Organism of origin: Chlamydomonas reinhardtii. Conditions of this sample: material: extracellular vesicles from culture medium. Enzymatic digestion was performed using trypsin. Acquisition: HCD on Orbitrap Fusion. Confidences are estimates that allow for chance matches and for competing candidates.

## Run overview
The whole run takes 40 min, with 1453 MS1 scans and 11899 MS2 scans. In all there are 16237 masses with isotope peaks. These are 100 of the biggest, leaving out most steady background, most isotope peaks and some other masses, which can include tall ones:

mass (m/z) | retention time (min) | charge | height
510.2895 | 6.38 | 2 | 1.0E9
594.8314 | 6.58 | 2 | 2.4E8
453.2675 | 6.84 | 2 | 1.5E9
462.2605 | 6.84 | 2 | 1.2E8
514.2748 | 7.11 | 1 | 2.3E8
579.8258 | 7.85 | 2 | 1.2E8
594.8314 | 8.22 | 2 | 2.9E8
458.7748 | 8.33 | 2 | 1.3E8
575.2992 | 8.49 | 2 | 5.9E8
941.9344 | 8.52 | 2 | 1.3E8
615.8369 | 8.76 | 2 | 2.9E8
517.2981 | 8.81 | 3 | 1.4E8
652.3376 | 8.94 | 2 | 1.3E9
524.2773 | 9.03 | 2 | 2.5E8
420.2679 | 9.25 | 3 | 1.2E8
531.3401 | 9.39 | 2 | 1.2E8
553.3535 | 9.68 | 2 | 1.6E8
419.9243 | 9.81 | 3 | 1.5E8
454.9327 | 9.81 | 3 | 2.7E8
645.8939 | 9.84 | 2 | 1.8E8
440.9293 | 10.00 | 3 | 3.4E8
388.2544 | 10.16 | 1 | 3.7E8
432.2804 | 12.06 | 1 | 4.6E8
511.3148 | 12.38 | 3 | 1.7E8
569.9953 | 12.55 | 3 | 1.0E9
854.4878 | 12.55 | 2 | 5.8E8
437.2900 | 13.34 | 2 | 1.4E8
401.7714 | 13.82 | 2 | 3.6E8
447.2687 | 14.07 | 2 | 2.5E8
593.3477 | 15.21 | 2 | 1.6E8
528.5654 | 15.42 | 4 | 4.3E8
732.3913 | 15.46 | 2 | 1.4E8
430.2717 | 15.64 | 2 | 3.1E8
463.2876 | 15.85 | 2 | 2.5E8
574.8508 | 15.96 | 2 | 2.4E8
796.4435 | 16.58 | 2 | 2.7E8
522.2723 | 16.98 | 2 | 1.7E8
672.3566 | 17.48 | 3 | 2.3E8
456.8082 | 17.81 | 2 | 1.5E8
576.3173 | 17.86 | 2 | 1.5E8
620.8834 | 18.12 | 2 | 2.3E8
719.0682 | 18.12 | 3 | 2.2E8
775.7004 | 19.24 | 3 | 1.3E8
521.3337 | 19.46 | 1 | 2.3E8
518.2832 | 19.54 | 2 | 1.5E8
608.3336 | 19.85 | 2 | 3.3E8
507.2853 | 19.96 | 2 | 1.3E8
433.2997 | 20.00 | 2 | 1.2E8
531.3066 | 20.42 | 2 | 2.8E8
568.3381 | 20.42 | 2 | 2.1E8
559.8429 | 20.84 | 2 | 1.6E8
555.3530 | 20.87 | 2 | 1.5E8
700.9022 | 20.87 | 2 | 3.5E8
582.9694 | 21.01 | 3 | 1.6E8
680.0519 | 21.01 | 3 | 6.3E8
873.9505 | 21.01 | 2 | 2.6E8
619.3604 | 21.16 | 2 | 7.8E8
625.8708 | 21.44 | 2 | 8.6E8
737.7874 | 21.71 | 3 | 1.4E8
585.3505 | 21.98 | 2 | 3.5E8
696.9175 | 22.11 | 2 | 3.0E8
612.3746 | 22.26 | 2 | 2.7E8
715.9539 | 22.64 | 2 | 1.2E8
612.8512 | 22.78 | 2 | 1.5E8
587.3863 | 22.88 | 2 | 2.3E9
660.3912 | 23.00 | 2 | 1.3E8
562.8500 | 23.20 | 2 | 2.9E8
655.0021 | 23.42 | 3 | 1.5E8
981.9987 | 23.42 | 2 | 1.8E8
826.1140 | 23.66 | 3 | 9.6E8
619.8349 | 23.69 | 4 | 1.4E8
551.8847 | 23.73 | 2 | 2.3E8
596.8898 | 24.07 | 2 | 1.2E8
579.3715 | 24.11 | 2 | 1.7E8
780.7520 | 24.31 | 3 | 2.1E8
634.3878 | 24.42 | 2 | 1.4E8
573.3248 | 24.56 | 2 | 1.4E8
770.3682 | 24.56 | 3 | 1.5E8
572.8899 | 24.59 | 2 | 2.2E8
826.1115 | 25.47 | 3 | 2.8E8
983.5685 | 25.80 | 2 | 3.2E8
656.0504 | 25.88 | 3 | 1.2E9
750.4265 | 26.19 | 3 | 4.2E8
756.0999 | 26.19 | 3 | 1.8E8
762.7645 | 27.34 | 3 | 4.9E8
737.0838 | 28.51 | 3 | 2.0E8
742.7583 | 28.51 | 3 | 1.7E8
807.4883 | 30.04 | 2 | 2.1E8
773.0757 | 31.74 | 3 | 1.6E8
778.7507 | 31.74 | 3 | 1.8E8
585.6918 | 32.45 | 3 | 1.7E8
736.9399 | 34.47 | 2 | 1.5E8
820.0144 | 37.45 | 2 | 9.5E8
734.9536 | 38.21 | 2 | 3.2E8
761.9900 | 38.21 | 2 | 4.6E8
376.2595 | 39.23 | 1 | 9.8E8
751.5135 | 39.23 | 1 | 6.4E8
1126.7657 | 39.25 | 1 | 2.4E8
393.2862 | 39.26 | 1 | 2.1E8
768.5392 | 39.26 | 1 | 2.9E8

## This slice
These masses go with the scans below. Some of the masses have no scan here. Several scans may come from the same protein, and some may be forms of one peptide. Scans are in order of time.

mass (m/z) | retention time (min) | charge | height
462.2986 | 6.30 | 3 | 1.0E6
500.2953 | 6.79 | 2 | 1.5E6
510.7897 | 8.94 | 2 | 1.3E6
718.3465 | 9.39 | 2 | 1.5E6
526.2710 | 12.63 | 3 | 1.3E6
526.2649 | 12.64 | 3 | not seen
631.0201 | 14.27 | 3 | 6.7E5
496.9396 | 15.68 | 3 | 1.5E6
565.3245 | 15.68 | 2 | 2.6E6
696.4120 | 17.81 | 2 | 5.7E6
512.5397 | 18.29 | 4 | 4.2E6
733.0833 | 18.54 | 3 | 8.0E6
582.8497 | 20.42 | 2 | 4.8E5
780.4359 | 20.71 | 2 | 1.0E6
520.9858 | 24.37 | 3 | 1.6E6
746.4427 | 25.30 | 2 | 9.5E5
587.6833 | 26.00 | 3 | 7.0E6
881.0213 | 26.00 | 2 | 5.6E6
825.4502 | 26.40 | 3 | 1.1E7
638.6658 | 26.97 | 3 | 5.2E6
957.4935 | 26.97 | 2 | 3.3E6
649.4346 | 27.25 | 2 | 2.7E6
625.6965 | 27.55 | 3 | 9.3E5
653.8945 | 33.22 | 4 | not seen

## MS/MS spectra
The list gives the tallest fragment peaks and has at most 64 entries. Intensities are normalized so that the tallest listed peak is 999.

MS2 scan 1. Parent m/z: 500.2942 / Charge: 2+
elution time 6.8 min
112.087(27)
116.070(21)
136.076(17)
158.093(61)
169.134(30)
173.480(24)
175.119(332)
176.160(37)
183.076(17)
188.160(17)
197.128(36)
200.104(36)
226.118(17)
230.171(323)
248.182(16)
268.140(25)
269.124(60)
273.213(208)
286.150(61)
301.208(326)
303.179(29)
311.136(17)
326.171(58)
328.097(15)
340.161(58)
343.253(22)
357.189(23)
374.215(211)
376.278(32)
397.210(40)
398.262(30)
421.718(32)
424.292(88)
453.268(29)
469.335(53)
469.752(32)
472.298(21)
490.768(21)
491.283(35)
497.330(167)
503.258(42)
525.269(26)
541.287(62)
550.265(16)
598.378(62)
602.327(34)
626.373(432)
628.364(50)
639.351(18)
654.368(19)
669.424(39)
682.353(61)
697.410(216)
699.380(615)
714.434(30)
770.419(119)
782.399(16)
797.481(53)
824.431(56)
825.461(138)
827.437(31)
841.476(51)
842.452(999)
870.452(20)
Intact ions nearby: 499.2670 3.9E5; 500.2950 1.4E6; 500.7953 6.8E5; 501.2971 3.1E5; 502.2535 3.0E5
Best hit: [TMT6plex]-APVEAQR (0.99)
Interpreted peaks: y1 175.119; y2 303.179; y3 374.215; y4 503.258; y5 602.327; y6 699.380; b1 301.208; b2 398.262; b3 497.330; b4 626.373; b5 697.410; b6 825.461; y1-NH3 158.093; y2-NH3 286.150; y3-NH3 357.189; y6-NH3 682.353; a1 273.213; a3 469.335; a4 598.378; int(PV-CO) 169.134; int(PV) 197.128; int(AQ) 200.104; int(PVE) 326.171; int(PVEA) 397.210; int(PVEAQ) 525.269; immonium R-NH3 112.087; intact tag 230.171

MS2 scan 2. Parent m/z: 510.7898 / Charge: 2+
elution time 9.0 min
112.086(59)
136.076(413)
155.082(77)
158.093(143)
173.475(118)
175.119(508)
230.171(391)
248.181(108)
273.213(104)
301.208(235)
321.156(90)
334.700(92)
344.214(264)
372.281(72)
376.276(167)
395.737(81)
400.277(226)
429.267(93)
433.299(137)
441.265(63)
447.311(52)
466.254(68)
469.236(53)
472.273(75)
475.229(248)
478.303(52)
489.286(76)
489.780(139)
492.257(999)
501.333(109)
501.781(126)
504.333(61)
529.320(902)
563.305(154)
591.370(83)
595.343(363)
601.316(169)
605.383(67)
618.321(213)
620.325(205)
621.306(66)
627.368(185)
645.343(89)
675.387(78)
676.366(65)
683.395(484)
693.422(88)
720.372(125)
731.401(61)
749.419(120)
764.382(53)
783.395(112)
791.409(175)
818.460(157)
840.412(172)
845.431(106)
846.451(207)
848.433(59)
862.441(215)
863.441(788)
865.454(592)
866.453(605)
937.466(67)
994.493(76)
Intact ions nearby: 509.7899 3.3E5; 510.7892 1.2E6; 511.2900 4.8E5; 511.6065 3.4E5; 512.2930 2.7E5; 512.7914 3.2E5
Best hit: [TMT6plex]-AVEPGYR (0.95)
Interpreted peaks: y1 175.119; y4 492.257; y5 621.306; y6 720.372; b1 301.208; b2 400.277; b3 529.320; b5 683.395; b6 846.451; y1-NH3 158.093; y2-NH3 321.156; y4-NH3 475.229; a1 273.213; a2 372.281; a6 818.460; p-H2O++ 501.781; int(PG) 155.082; immonium R-NH3 112.086; immonium Y 136.076; intact tag 230.171

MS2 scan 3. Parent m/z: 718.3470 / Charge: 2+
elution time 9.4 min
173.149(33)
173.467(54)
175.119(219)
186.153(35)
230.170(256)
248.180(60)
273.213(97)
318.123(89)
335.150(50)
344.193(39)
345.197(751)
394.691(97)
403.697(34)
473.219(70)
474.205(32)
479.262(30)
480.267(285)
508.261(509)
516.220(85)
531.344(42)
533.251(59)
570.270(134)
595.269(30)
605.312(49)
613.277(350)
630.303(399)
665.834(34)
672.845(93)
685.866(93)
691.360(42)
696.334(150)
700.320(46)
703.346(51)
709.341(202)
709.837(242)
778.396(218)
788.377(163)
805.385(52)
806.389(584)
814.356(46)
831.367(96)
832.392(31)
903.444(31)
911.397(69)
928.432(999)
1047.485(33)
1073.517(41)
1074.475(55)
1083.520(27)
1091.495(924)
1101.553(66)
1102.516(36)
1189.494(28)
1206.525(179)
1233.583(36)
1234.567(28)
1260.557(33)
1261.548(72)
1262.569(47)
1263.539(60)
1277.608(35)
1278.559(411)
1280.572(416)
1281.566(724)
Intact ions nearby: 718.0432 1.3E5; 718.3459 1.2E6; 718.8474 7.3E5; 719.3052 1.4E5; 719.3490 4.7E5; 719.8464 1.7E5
Best hit: [TMT6plex]-DYPNSPPTC[Carbamidomethyl]R (0.99)
Interpreted peaks: y1 175.119; y2 335.150; y4 533.251; y5 630.303; y8 928.432; y9 1091.495; b1 345.197; b2 508.261; b3 605.312; b5 806.389; b6 903.444; y2-NH3 318.123; y4-NH3 516.220; y5-NH3 613.277; y7-NH3 814.356; y8-NH3 911.397; y9-NH3 1074.475; b5-H2O 788.377; a2 480.267; a5 778.396; p-H2O++ 709.341; p-NH3++ 709.837; intact tag 230.170

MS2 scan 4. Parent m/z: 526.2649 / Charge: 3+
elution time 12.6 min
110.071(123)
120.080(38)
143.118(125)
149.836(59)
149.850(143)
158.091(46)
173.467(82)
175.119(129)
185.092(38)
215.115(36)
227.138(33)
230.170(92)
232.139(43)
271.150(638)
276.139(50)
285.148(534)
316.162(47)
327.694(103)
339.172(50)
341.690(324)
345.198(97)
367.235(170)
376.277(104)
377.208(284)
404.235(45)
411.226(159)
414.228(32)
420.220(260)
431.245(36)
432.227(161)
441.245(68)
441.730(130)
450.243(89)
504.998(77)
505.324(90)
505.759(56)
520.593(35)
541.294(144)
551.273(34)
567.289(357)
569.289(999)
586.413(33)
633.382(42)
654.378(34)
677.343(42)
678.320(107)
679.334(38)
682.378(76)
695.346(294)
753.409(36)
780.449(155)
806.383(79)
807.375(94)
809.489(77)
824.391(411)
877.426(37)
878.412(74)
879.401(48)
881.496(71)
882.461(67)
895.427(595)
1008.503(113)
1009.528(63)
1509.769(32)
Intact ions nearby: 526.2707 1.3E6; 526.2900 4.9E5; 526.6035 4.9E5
Best hit: [TMT6plex]-DSHLAEQFSTGR (0.90)
Interpreted peaks: y1 175.119; y2 232.139; y4 420.220; y5 567.289; y6 695.346; y7 824.391; y8 895.427; y9 1008.503; b1 345.198; b2 432.227; b3 569.289; b3++ 285.148; b4 682.378; b4++ 341.690; b5 753.409; b5++ 377.208; b6++ 441.730; b7++ 505.759; y1-NH3 158.091; y2-NH3 215.115; y3-NH3 316.162; y6-H2O 677.343; y6-NH3 678.320; y6-H2O++ 339.172; y7-H2O 806.383; b3-H2O 551.273; b3-H2O++ 276.139; a2 404.235; a3 541.294; a4 654.378; p-NH3+++ 520.593; immonium H 110.071; immonium F 120.080; intact tag 230.170

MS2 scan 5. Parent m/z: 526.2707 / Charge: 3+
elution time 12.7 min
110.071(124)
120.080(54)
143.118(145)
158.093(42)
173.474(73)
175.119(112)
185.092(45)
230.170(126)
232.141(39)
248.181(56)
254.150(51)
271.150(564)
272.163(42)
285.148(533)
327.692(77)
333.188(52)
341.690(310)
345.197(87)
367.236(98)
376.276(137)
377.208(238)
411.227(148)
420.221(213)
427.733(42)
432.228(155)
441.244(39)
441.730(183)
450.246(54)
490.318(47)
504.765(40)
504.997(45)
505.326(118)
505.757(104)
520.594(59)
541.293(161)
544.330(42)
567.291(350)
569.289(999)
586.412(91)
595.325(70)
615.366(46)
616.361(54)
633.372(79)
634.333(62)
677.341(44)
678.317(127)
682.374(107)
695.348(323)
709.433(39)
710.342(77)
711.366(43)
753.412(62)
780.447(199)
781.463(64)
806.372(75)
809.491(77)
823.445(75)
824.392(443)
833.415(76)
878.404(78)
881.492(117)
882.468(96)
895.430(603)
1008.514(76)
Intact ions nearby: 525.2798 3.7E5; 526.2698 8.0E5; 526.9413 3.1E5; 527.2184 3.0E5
The same precursor as scan 4 and at about the same time. Shared peaks include scan 4's y1, y2, y4, y5, y6, y7, y8 and y9.
Best hit: [TMT6plex]-DSHLAEQFSTGR (0.99)
Interpreted peaks: y1 175.119; y2 232.141; y3 333.188; y4 420.221; y5 567.291; y6 695.348; y7 824.392; y8 895.430; y9 1008.514; y9++ 504.765; b1 345.197; b2 432.228; b3 569.289; b3++ 285.148; b4 682.374; b4++ 341.690; b5 753.412; b5++ 377.208; b6++ 441.730; b7++ 505.757; y1-NH3 158.093; y6-H2O 677.341; y6-NH3 678.317; y8-NH3 878.404; a3 541.293; p-NH3+++ 520.594; immonium H 110.071; immonium F 120.080; intact tag 230.170

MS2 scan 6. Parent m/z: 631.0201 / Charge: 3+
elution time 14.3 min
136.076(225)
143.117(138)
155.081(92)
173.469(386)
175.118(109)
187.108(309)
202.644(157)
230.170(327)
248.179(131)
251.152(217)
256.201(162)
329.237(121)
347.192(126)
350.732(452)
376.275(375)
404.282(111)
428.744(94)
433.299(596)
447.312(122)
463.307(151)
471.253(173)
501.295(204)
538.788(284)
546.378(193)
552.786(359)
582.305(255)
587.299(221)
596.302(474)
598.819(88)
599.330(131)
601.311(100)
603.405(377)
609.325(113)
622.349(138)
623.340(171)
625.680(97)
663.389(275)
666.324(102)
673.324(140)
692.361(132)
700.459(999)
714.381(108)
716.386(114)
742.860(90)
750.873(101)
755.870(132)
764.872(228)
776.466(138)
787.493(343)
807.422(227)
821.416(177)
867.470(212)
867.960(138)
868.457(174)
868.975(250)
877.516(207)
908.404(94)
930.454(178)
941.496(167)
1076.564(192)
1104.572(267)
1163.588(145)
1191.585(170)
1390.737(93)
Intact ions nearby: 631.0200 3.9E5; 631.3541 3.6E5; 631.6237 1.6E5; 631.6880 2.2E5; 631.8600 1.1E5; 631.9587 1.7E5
Best hit: [TMT6plex]-RN[Deamidated]GTGPAGYSPGIGK[TMT6plex] (0.99)
Interpreted peaks: y1 376.275; y2 433.299; y3 546.378; y4 603.405; y5 700.459; y5++ 350.732; y6 787.493; y13 1390.737; b2 501.295; b2++ 251.152; b5 716.386; b8 941.496; b8++ 471.253; b9 1104.572; b9++ 552.786; b10 1191.585; b10++ 596.302; b10-H2O++ 587.299; a9 1076.564; int(GP) 155.081; immonium Y 136.076; intact tag 230.170

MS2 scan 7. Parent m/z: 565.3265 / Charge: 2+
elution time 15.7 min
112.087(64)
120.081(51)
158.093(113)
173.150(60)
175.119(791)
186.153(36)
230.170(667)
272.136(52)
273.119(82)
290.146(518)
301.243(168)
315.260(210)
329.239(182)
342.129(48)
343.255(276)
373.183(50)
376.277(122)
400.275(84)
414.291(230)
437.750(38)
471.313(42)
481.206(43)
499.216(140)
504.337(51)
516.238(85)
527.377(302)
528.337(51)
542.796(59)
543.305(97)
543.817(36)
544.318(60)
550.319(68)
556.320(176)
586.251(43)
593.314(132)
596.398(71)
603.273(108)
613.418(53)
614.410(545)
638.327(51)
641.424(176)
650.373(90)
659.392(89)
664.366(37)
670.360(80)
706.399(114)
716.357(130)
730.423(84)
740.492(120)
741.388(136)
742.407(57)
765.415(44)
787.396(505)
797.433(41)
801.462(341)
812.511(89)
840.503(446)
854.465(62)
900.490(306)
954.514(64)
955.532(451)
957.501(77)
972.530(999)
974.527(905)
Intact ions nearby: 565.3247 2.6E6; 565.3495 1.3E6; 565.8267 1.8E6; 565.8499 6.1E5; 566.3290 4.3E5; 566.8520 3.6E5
Best hit: [TMT6plex]-IALSPEDR (0.99)
Interpreted peaks: y1 175.119; y2 290.146; y4 516.238; y5 603.273; y6 716.357; y7 787.396; b1 343.255; b2 414.291; b3 527.377; b4 614.410; b6 840.503; b7 955.532; y1-NH3 158.093; y2-H2O 272.136; y2-NH3 273.119; y4-NH3 499.216; y5-NH3 586.251; b4-H2O 596.398; a1 315.260; a6 812.511; p-H2O++ 556.320; int(PED) 342.129; immonium R-NH3 112.087; intact tag 230.170
Apparently also in the isolation window: [TMT6plex]-VAAGLVTGGR [z=2] - b2 400.275; b3 471.313; b4 528.337; b5 641.424; y8 730.423; b6 740.492; y9 801.462

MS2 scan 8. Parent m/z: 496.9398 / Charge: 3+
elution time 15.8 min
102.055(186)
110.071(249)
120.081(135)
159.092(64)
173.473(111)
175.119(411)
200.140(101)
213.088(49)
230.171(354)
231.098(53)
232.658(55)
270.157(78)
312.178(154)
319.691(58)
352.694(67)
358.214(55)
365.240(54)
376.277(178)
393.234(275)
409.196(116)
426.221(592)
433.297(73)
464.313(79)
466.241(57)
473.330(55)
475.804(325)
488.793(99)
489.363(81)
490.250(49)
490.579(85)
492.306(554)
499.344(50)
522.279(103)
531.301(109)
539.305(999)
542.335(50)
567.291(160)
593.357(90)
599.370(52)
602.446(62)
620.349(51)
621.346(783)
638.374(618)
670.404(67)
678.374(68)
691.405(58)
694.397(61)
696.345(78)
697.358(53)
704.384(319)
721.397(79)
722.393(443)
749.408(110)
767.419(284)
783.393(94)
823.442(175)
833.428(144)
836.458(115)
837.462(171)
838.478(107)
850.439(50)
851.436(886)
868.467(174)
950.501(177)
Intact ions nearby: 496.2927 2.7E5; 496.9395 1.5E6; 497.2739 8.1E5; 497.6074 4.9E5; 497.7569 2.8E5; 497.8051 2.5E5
Best hit: [TMT6plex]-YVETEVLNHR (0.99)
Interpreted peaks: y1 175.119; y2 312.178; y3 426.221; y4 539.305; y4++ 270.157; y5 638.374; y5++ 319.691; y6 767.419; y7 868.467; b1 393.234; b2 492.306; b3 621.346; b4 722.393; b5 851.436; b6 950.501; y3-NH3 409.196; y4-NH3 522.279; y6-H2O 749.408; y8-H2O++ 490.250; b4-H2O 704.384; b5-H2O 833.428; a1 365.240; a2 464.313; a4 694.397; a5 823.442; int(ET-H2O) 213.088; int(ET) 231.098; immonium E 102.055; immonium H 110.071; intact tag 230.171

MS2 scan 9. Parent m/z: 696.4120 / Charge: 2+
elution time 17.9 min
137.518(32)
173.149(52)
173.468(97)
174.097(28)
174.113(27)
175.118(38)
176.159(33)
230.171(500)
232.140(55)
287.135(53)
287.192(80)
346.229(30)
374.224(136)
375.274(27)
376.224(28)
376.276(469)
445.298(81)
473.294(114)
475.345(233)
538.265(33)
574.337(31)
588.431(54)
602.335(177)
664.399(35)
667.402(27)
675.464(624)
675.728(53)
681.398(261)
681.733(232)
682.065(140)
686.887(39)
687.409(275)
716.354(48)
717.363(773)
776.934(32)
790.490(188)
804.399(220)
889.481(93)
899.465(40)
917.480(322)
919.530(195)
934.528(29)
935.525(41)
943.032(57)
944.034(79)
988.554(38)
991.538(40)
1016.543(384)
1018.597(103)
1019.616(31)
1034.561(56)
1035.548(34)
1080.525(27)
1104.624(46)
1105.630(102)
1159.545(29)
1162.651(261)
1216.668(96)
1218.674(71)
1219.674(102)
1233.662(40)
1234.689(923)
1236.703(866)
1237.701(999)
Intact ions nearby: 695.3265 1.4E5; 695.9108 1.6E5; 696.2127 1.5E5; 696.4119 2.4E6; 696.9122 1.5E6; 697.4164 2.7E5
Best hit: [TMT6plex]-GSVEDSLVK[TMT6plex] (0.99)
Interpreted peaks: y1 376.276; y2 475.345; y3 588.431; y4 675.464; y5 790.490; y6 919.530; y7 1018.597; y8 1105.630; b1 287.192; b2 374.224; b3 473.294; b4 602.335; b5 717.363; b6 804.399; b7 917.480; b8 1016.543; b7-H2O 899.465; a2 346.229; a3 445.298; a4 574.337; a7 889.481; a8 988.554; p-H2O++ 687.409; intact tag 230.171

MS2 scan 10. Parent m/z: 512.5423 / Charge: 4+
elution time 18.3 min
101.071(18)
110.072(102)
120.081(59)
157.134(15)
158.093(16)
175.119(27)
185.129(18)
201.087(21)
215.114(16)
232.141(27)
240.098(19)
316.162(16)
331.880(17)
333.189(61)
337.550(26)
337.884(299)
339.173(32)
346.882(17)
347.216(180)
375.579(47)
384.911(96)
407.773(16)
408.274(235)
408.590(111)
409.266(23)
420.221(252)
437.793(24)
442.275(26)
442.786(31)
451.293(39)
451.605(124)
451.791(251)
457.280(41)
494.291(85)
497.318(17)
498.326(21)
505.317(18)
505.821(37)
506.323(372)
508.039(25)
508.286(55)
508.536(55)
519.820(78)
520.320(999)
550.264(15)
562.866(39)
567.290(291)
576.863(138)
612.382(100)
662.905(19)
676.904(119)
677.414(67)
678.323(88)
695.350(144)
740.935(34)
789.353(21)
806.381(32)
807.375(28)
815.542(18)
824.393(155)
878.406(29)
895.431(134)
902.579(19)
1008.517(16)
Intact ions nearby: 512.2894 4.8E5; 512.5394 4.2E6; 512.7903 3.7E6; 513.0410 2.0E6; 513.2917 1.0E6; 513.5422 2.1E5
Relative to scan 5, the neutral mass is about 470.35 Da heavier. Recurring here: that scan's y2, y3, y4, y5, y6, y7, y8 and y9. Moved by the same mass, divided by the ion's charge: that scan's b1 to 815.542 (b3 here), b2 to 902.579 (b4 here), b3++ to 520.320 (b5++ here), b4++ to 576.863 (b6++ here), b5++ to 612.382 (b7++ here).
Best hit: [TMT6plex]-K[TMT6plex]LDSHLAEQFSTGR (0.90)
Interpreted peaks: y1 175.119; y2 232.141; y3 333.189; y4 420.221; y5 567.290; y6 695.350; y7 824.393; y8 895.431; y9 1008.517; b3 815.542; b3++ 408.274; b4 902.579; b4++ 451.791; b5++ 520.320; b5+++ 347.216; b6++ 576.863; b6+++ 384.911; b7++ 612.382; b7+++ 408.590; b8++ 676.904; b8+++ 451.605; b9++ 740.935; b9+++ 494.291; y1-NH3 158.093; y2-NH3 215.114; y3-NH3 316.162; y5-NH3 550.264; y6-NH3 678.323; y6-H2O++ 339.173; y7-H2O 806.381; y8-NH3 878.406; b4-H2O++ 442.786; p-H2O++++ 508.039; p-NH3++++ 508.286; int(LA-CO) 157.134; int(LA) 185.129; int(AE) 201.087; immonium Q 101.071; immonium H 110.072; immonium F 120.081; p-NH3++++ iso1 508.536

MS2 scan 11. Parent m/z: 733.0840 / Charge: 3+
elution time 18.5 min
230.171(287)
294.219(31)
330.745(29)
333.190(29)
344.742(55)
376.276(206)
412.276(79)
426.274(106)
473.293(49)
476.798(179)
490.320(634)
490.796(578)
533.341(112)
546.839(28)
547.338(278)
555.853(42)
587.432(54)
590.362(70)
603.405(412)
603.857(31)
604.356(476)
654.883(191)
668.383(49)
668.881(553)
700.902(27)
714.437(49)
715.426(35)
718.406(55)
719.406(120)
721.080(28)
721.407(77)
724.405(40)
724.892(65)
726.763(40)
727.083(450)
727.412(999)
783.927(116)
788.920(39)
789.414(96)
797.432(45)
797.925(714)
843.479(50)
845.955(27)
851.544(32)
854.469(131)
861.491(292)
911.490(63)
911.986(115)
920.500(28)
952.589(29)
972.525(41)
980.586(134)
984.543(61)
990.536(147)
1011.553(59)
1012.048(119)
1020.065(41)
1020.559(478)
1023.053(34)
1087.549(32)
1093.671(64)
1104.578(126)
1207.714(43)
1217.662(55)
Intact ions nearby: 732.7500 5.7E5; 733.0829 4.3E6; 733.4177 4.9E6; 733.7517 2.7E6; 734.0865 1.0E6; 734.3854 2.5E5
Best hit: [TMT6plex]-K[TMT6plex]TYELNEEEINK[TMT6plex] (0.99)
Interpreted peaks: y1 376.276; y2 490.320; y3 603.405; y5 861.491; y6 990.536; y7 1104.578; y8 1217.662; b1 587.432; b1++ 294.219; b2++ 344.742; b3 851.544; b3++ 426.274; b4 980.586; b4++ 490.796; b5 1093.671; b5++ 547.338; b6 1207.714; b6++ 604.356; b7++ 668.881; b9++ 797.925; b10++ 854.469; b11++ 911.490; y2-NH3 473.293; y4-H2O 714.437; y4-NH3 715.426; y5-H2O 843.479; y6-H2O 972.525; y7-NH3 1087.549; b8-H2O++ 724.405; b8-NH3++ 724.892; b9-H2O++ 788.920; b9-NH3++ 789.414; b10-NH3++ 845.955; a4 952.589; p-H2O+++ 727.083; p-NH3+++ 727.412; intact tag 230.171; b11++ iso1 911.986

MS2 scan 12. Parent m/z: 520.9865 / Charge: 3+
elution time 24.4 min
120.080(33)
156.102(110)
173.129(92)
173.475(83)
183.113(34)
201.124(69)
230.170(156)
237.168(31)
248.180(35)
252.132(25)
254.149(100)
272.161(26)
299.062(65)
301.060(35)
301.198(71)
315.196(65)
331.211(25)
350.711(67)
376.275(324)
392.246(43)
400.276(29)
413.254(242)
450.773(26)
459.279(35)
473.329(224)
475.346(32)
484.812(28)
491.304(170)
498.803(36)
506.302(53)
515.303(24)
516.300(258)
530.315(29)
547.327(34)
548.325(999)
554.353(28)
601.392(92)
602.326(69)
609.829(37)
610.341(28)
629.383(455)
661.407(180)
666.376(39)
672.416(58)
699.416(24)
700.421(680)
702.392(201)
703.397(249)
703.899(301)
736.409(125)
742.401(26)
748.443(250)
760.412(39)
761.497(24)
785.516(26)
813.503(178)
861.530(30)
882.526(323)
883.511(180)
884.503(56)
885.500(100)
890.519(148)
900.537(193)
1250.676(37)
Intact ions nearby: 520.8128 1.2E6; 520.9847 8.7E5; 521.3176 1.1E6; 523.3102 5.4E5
Best hit: [TMT6plex]-TQGIALSLGDK[TMT6plex] (0.99)
Interpreted peaks: y1 376.275; y2 491.304; y3 548.325; y4 661.407; y4++ 331.211; y5 748.443; y6 861.530; b2 459.279; b3 516.300; b4 629.383; b5 700.421; b6 813.503; b7 900.537; y3-H2O 530.315; b7-H2O 882.526; b7-NH3 883.511; a4 601.392; a6 785.516; p-NH3+++ 515.303; int(LS-CO) 173.129; int(LS-H2O) 183.113; int(LS) 201.124; int(ALS-H2O) 254.149; int(ALS) 272.161; intact tag 230.170

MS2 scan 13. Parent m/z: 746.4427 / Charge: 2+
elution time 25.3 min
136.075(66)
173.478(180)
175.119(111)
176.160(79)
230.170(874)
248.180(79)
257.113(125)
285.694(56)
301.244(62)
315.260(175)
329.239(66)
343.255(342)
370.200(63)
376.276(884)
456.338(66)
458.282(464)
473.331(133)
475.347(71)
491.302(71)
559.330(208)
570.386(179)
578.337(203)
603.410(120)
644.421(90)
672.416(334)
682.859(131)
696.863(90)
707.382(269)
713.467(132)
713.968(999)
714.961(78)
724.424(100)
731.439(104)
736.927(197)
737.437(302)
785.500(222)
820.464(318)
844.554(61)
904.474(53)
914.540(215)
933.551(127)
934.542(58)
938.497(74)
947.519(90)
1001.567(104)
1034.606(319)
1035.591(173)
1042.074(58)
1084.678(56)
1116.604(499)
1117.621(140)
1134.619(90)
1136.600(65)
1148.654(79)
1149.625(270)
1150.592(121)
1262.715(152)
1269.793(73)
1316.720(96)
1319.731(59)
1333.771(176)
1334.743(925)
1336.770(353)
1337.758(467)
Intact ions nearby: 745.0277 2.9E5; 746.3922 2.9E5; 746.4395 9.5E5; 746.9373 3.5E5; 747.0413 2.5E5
Best hit: [TMT6plex]-LDTIIESDK[TMT6plex] (0.90)
Interpreted peaks: y1 376.276; y2 491.302; y3 578.337; y4 707.382; y5 820.464; y6 933.551; y7 1034.606; y8 1149.625; b1 343.255; b2 458.282; b3 559.330; b4 672.416; b5 785.500; b6 914.540; b7 1001.567; b8 1116.604; a1 315.260; a4 644.421; p-H2O++ 737.437; intact tag 230.170

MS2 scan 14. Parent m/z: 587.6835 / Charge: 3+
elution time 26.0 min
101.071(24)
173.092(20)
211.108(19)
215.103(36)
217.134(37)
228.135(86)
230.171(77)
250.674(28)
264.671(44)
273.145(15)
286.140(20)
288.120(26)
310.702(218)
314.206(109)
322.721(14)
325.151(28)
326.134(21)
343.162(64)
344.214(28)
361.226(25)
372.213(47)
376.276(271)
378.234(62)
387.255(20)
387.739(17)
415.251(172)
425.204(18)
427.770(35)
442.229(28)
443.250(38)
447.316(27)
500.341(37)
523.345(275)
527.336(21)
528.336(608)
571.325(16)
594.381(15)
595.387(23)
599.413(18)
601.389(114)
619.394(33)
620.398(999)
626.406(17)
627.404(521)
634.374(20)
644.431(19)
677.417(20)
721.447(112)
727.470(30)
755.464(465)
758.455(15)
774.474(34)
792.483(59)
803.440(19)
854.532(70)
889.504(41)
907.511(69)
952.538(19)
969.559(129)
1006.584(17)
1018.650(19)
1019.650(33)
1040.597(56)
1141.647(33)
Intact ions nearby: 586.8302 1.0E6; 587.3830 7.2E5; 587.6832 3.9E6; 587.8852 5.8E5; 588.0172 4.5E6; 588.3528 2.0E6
Best hit: [TMT6plex]-NAIVQVDATPFK[TMT6plex] (0.99)
Interpreted peaks: y1 376.276; y2 523.345; y3 620.398; y3++ 310.702; y4 721.447; y4++ 361.226; y5 792.483; y6 907.511; y7 1006.584; b1 344.214; b2 415.251; b3 528.336; b4 627.404; b5 755.464; b6 854.532; b7 969.559; b8 1040.597; b9 1141.647; y5-H2O 774.474; y5-H2O++ 387.739; y6-H2O 889.504; b7-NH3 952.538; a2 387.255; a3 500.341; a4 599.413; a5 727.470; int(AT) 173.092; int(VD) 215.103; int(VQ) 228.135; int(VDA) 286.140; int(DAT) 288.120; int(QVD) 343.162; int(VQVD) 442.229; immonium Q 101.071; intact tag 230.171

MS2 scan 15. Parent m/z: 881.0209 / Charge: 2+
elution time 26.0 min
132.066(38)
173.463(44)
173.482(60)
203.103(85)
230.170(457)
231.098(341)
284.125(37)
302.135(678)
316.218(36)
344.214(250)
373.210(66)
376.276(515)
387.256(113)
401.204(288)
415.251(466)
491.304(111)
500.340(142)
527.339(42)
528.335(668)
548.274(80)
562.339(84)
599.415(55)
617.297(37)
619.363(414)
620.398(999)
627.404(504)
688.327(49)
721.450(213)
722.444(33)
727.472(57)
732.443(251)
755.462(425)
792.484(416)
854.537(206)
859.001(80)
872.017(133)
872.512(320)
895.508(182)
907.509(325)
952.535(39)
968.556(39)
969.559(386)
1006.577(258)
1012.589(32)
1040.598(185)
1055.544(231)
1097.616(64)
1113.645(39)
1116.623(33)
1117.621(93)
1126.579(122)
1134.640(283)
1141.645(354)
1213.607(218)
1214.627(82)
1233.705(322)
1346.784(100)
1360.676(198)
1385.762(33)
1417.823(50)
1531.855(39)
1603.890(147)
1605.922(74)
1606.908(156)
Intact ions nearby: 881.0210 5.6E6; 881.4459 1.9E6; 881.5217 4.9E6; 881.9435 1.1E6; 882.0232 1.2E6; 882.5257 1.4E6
Same neutral mass as scan 14, in a different charge state and at about the same time. Recurring here: that scan's b8, b9, y1, y3, y4, y5, y6 and y7.
Best hit: [TMT6plex]-NAIVQVDATPFK[TMT6plex] (0.99)
Interpreted peaks: y1 376.276; y3 620.398; y4 721.450; y5 792.484; y6 907.509; y7 1006.577; y8 1134.640; y9 1233.705; y10 1346.784; y11 1417.823; b1 344.214; b2 415.251; b3 528.335; b4 627.404; b5 755.462; b6 854.537; b7 969.559; b8 1040.598; b9 1141.645; b11 1385.762; y8-H2O 1116.623; y8-NH3 1117.621; b7-NH3 952.535; a1 316.218; a2 387.256; a3 500.340; a5 727.472; a9 1113.645; p-H2O++ 872.017; p-NH3++ 872.512; intact tag 230.170

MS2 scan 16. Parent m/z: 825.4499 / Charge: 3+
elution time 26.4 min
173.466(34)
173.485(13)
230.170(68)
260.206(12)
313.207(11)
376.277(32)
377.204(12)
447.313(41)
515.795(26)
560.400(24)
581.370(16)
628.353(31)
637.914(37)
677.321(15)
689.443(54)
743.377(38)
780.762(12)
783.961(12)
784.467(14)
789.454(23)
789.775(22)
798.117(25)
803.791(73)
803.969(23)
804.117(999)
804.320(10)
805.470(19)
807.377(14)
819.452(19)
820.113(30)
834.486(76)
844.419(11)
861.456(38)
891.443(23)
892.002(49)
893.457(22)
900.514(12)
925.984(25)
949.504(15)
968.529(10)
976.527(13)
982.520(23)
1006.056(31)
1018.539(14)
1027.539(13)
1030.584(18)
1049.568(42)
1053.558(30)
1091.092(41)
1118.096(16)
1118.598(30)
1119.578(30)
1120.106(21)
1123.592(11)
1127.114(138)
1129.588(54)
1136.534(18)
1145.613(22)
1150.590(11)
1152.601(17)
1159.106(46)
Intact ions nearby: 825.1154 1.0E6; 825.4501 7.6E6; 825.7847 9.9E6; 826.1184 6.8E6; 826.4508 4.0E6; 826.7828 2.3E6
Best hit: [TMT6plex]-M[Oxidation]SLDDTYELK[TMT6plex]DEIAK[TMT6plex] (0.99)
Interpreted peaks: y1 376.277; y2 447.313; y3 560.400; y4 689.443; y6++ 581.370; y7++ 637.914; y9++ 783.961; y10++ 834.486; y11++ 892.002; y12++ 949.504; y13++ 1006.056; y14++ 1049.568; b1 377.204; b5 807.377; b11++ 893.457; b4-CH4SO 628.353; b5-CH4SO 743.377; b8-CH4SO 1136.534; p-CH4SO+++ 804.117; p-H2O+++ 819.452; intact tag 230.170; y9++ iso1 784.467

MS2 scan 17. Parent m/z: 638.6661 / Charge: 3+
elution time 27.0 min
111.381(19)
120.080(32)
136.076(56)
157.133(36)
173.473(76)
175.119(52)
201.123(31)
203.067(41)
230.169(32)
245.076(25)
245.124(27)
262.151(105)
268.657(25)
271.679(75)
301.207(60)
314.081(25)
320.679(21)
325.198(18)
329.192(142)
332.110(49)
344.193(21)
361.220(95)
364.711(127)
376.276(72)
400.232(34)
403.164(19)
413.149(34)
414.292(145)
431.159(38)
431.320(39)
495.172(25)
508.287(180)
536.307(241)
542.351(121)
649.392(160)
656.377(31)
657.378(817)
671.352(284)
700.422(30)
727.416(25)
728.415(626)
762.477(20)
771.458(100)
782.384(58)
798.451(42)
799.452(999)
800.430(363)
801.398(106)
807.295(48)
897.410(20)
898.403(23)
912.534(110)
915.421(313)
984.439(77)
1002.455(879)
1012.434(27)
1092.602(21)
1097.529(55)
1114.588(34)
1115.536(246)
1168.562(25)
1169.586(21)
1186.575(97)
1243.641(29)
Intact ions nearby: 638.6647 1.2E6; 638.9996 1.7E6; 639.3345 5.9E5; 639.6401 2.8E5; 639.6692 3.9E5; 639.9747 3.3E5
Best hit: [TMT6plex]-ALQDAALSDEYFVSR (0.99)
Interpreted peaks: y1 175.119; y2 262.151; y3 361.220; y4 508.287; y5 671.352; y7 915.421; y8 1002.455; y9 1115.536; y10 1186.575; b1 301.207; b2 414.292; b3 542.351; b4 657.378; b5 728.415; b6 799.452; b7 912.534; b9 1114.588; b10 1243.641; y2-NH3 245.124; y3-NH3 344.193; y6-H2O 782.384; y7-H2O 897.410; y7-NH3 898.403; y8-H2O 984.439; y9-H2O 1097.529; y10-H2O 1168.562; a5 700.422; a6 771.458; int(LS) 201.123; int(SD) 203.067; int(DE) 245.076; int(SDE) 332.110; int(SDEY) 495.172; immonium F 120.080; immonium Y 136.076; intact tag 230.169

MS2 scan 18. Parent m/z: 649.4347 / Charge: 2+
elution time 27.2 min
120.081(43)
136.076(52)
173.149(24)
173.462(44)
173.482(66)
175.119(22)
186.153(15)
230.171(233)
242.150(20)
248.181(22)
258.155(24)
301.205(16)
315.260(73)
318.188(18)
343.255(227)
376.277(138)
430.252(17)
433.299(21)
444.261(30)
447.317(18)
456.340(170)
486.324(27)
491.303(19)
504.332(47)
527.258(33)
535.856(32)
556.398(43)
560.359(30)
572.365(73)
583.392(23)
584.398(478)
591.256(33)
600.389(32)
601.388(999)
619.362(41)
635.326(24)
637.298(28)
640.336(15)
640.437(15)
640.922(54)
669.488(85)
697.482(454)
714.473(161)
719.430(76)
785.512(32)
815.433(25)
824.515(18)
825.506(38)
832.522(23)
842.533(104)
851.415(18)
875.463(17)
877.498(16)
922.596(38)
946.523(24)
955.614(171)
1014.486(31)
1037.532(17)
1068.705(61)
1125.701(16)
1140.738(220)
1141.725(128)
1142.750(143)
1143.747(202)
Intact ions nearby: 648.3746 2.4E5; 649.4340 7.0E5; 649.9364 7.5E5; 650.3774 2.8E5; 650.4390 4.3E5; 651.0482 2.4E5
Best hit: [TMT6plex]-LLQIPGAK[TMT6plex] (0.99)
Interpreted peaks: y1 376.277; y2 447.317; y3 504.332; y4 601.388; y5 714.473; y6 842.533; y7 955.614; b1 343.255; b2 456.340; b3 584.398; b4 697.482; b7 922.596; y3-H2O 486.324; y6-NH3 825.506; a1 315.260; a3 556.398; a4 669.488; p-NH3++ 640.922; int(LQ) 242.150; intact tag 230.171

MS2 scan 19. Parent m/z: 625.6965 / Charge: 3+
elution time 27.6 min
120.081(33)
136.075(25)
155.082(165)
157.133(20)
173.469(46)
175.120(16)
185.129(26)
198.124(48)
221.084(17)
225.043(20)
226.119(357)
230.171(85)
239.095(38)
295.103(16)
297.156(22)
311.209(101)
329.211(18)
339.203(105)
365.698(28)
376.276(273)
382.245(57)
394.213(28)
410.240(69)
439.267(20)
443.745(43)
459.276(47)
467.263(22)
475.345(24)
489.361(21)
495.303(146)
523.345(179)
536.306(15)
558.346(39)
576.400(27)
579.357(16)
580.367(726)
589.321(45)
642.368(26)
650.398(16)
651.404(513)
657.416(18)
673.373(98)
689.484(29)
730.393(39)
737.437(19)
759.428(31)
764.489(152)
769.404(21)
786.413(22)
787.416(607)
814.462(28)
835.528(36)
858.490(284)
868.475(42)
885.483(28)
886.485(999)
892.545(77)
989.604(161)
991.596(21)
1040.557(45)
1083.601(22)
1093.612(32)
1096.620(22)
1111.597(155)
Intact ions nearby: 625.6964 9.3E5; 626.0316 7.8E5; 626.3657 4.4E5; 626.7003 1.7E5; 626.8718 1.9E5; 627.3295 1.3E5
Best hit: [TMT6plex]-TQVDGGVPGALAGFK[TMT6plex] (0.99)
Interpreted peaks: y1 376.276; y2 523.345; y3 580.367; y4 651.404; y5 764.489; y6 835.528; y7 892.545; y8 989.604; y8++ 495.303; b2 459.276; b3 558.346; b4 673.373; b5 730.393; b6 787.416; b7 886.485; b9 1040.557; b10 1111.597; b6-H2O 769.404; b7-H2O 868.475; a7 858.490; a10 1083.601; int(PG) 155.082; int(AL-CO) 157.133; int(AL) 185.129; int(PGA) 226.119; int(PGAL) 339.203; int(PGALA) 410.240; int(PGALAG) 467.263; immonium F 120.081; intact tag 230.171

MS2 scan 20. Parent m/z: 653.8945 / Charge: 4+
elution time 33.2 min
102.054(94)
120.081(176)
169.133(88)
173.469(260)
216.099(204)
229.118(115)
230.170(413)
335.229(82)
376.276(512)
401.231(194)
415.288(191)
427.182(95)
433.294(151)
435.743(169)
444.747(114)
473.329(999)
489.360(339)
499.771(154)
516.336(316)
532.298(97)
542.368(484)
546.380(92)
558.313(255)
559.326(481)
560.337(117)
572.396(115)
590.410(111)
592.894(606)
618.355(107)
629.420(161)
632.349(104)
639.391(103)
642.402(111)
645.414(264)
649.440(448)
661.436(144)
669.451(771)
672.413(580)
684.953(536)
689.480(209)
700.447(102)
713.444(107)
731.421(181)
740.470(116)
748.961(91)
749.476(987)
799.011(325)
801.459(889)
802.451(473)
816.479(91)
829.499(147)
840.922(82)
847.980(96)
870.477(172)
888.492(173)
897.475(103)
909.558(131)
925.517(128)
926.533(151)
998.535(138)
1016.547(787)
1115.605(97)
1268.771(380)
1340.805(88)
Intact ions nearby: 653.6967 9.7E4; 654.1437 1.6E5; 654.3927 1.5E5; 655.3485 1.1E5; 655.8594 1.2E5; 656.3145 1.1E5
Best hit: [TMT6plex]-TLDLESQVEALTGK[TMT6plex]PVPK[TMT6plex] (0.99)
Interpreted peaks: y1 376.276; y2 473.329; y3 572.396; y4 669.451; y4++ 335.229; y6++ 542.368; y7++ 592.894; y8++ 649.440; y8+++ 433.294; y9++ 684.953; y10++ 749.476; y11++ 799.011; b3 559.326; b4 672.413; b5 801.459; b6 888.492; b7 1016.547; b8 1115.605; y10-H2O++ 740.470; b6-H2O 870.477; b7-H2O 998.535; int(SQ) 216.099; int(LD) 229.118; int(GK[TMT6plex]) 415.288; int(TGK[TMT6plex]) 516.336; int(LTGK[TMT6plex]) 629.420; immonium E 102.054; intact tag 230.170

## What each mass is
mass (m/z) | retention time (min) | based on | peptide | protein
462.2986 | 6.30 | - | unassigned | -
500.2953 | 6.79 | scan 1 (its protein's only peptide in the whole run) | [TMT6plex]-APVEAQR | Uncharacterized protein (A0A2K3D896) (rests on one peptide)
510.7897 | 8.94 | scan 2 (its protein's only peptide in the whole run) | [TMT6plex]-AVEPGYR | COP9 signalosome complex subunit 4 (A0A2K3D8I1) (rests on one peptide)
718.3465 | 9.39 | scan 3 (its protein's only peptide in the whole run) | [TMT6plex]-DYPNSPPTC[Carbamidomethyl]R | E2 ubiquitin-conjugating enzyme (A8IYA3) (rests on one peptide)
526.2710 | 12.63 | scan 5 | [TMT6plex]-DSHLAEQFSTGR | 40S ribosomal protein S8 (A8HVQ1)
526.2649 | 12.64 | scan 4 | [TMT6plex]-DSHLAEQFSTGR | 40S ribosomal protein S8 (A8HVQ1)
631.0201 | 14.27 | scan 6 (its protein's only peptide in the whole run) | [TMT6plex]-RN[Deamidated]GTGPAGYSPGIGK[TMT6plex] | lhcb5 (rests on one peptide)
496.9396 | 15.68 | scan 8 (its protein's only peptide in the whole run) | [TMT6plex]-YVETEVLNHR | a variant or close relative of Protein kinase domain-containing protein (A0A2K3D8P8) (rests on one peptide)
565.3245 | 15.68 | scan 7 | [TMT6plex]-IALSPEDR | protein-serine/threonine phosphatase (A8J4N7)
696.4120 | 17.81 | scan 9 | [TMT6plex]-GSVEDSLVK[TMT6plex] | protein-serine/threonine phosphatase (A8J4N7)
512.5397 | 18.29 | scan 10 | [TMT6plex]-K[TMT6plex]LDSHLAEQFSTGR | 40S ribosomal protein S8 (A8HVQ1)
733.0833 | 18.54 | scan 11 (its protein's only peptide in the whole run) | [TMT6plex]-K[TMT6plex]TYELNEEEINK[TMT6plex] | Uncharacterized protein (A8JDP6) (rests on one peptide)
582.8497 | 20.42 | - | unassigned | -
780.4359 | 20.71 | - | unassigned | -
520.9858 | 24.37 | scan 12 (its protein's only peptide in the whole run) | [TMT6plex]-TQGIALSLGDK[TMT6plex] | Coatomer subunit beta (A0A2K3DTG4) (rests on one peptide)
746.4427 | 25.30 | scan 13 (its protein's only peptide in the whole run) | [TMT6plex]-LDTIIESDK[TMT6plex] | ABC transporter, multidrug resistance associated protein (A0A2K3E226) (rests on one peptide)
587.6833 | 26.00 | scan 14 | [TMT6plex]-NAIVQVDATPFK[TMT6plex] | 40S ribosomal protein S8 (A8HVQ1)
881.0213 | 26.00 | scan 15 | [TMT6plex]-NAIVQVDATPFK[TMT6plex] | 40S ribosomal protein S8 (A8HVQ1)
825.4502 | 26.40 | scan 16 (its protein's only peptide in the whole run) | [TMT6plex]-M[Oxidation]SLDDTYELK[TMT6plex]DEIAK[TMT6plex] | Band 7 domain-containing protein (A0A2K3CW89) (rests on one peptide)
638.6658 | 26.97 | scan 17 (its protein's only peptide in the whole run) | [TMT6plex]-ALQDAALSDEYFVSR | Citrate synthase (A0A2K3DVJ7) (rests on one peptide)
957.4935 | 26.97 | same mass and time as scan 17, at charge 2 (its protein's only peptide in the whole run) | [TMT6plex]-ALQDAALSDEYFVSR | Citrate synthase (A0A2K3DVJ7) (rests on one peptide)
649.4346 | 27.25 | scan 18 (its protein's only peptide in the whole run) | [TMT6plex]-LLQIPGAK[TMT6plex] | Aldehyde dehydrogenase domain-containing protein (A8J5Z8) (rests on one peptide)
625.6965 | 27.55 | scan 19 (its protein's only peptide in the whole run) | [TMT6plex]-TQVDGGVPGALAGFK[TMT6plex] | Splicing factor 3B subunit 3 (A0A2K3DHC5) (rests on one peptide)
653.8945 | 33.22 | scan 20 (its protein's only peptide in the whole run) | [TMT6plex]-TLDLESQVEALTGK[TMT6plex]PVPK[TMT6plex] | NSG17 (rests on one peptide)

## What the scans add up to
- Scans 4, 5, 10, 14 and 15: 3 peptides of 40S ribosomal protein S8 (CHLRE_06g272800v5, A8HVQ1). These scans cover residues 100-111 and 155-168 of its 208 residues.
- Scans 7 and 9: 2 peptides of protein-serine/threonine phosphatase (CHLRE_09g410600v5, A8J4N7). These scans cover residues 87-95 and 282-289 of its 361 residues.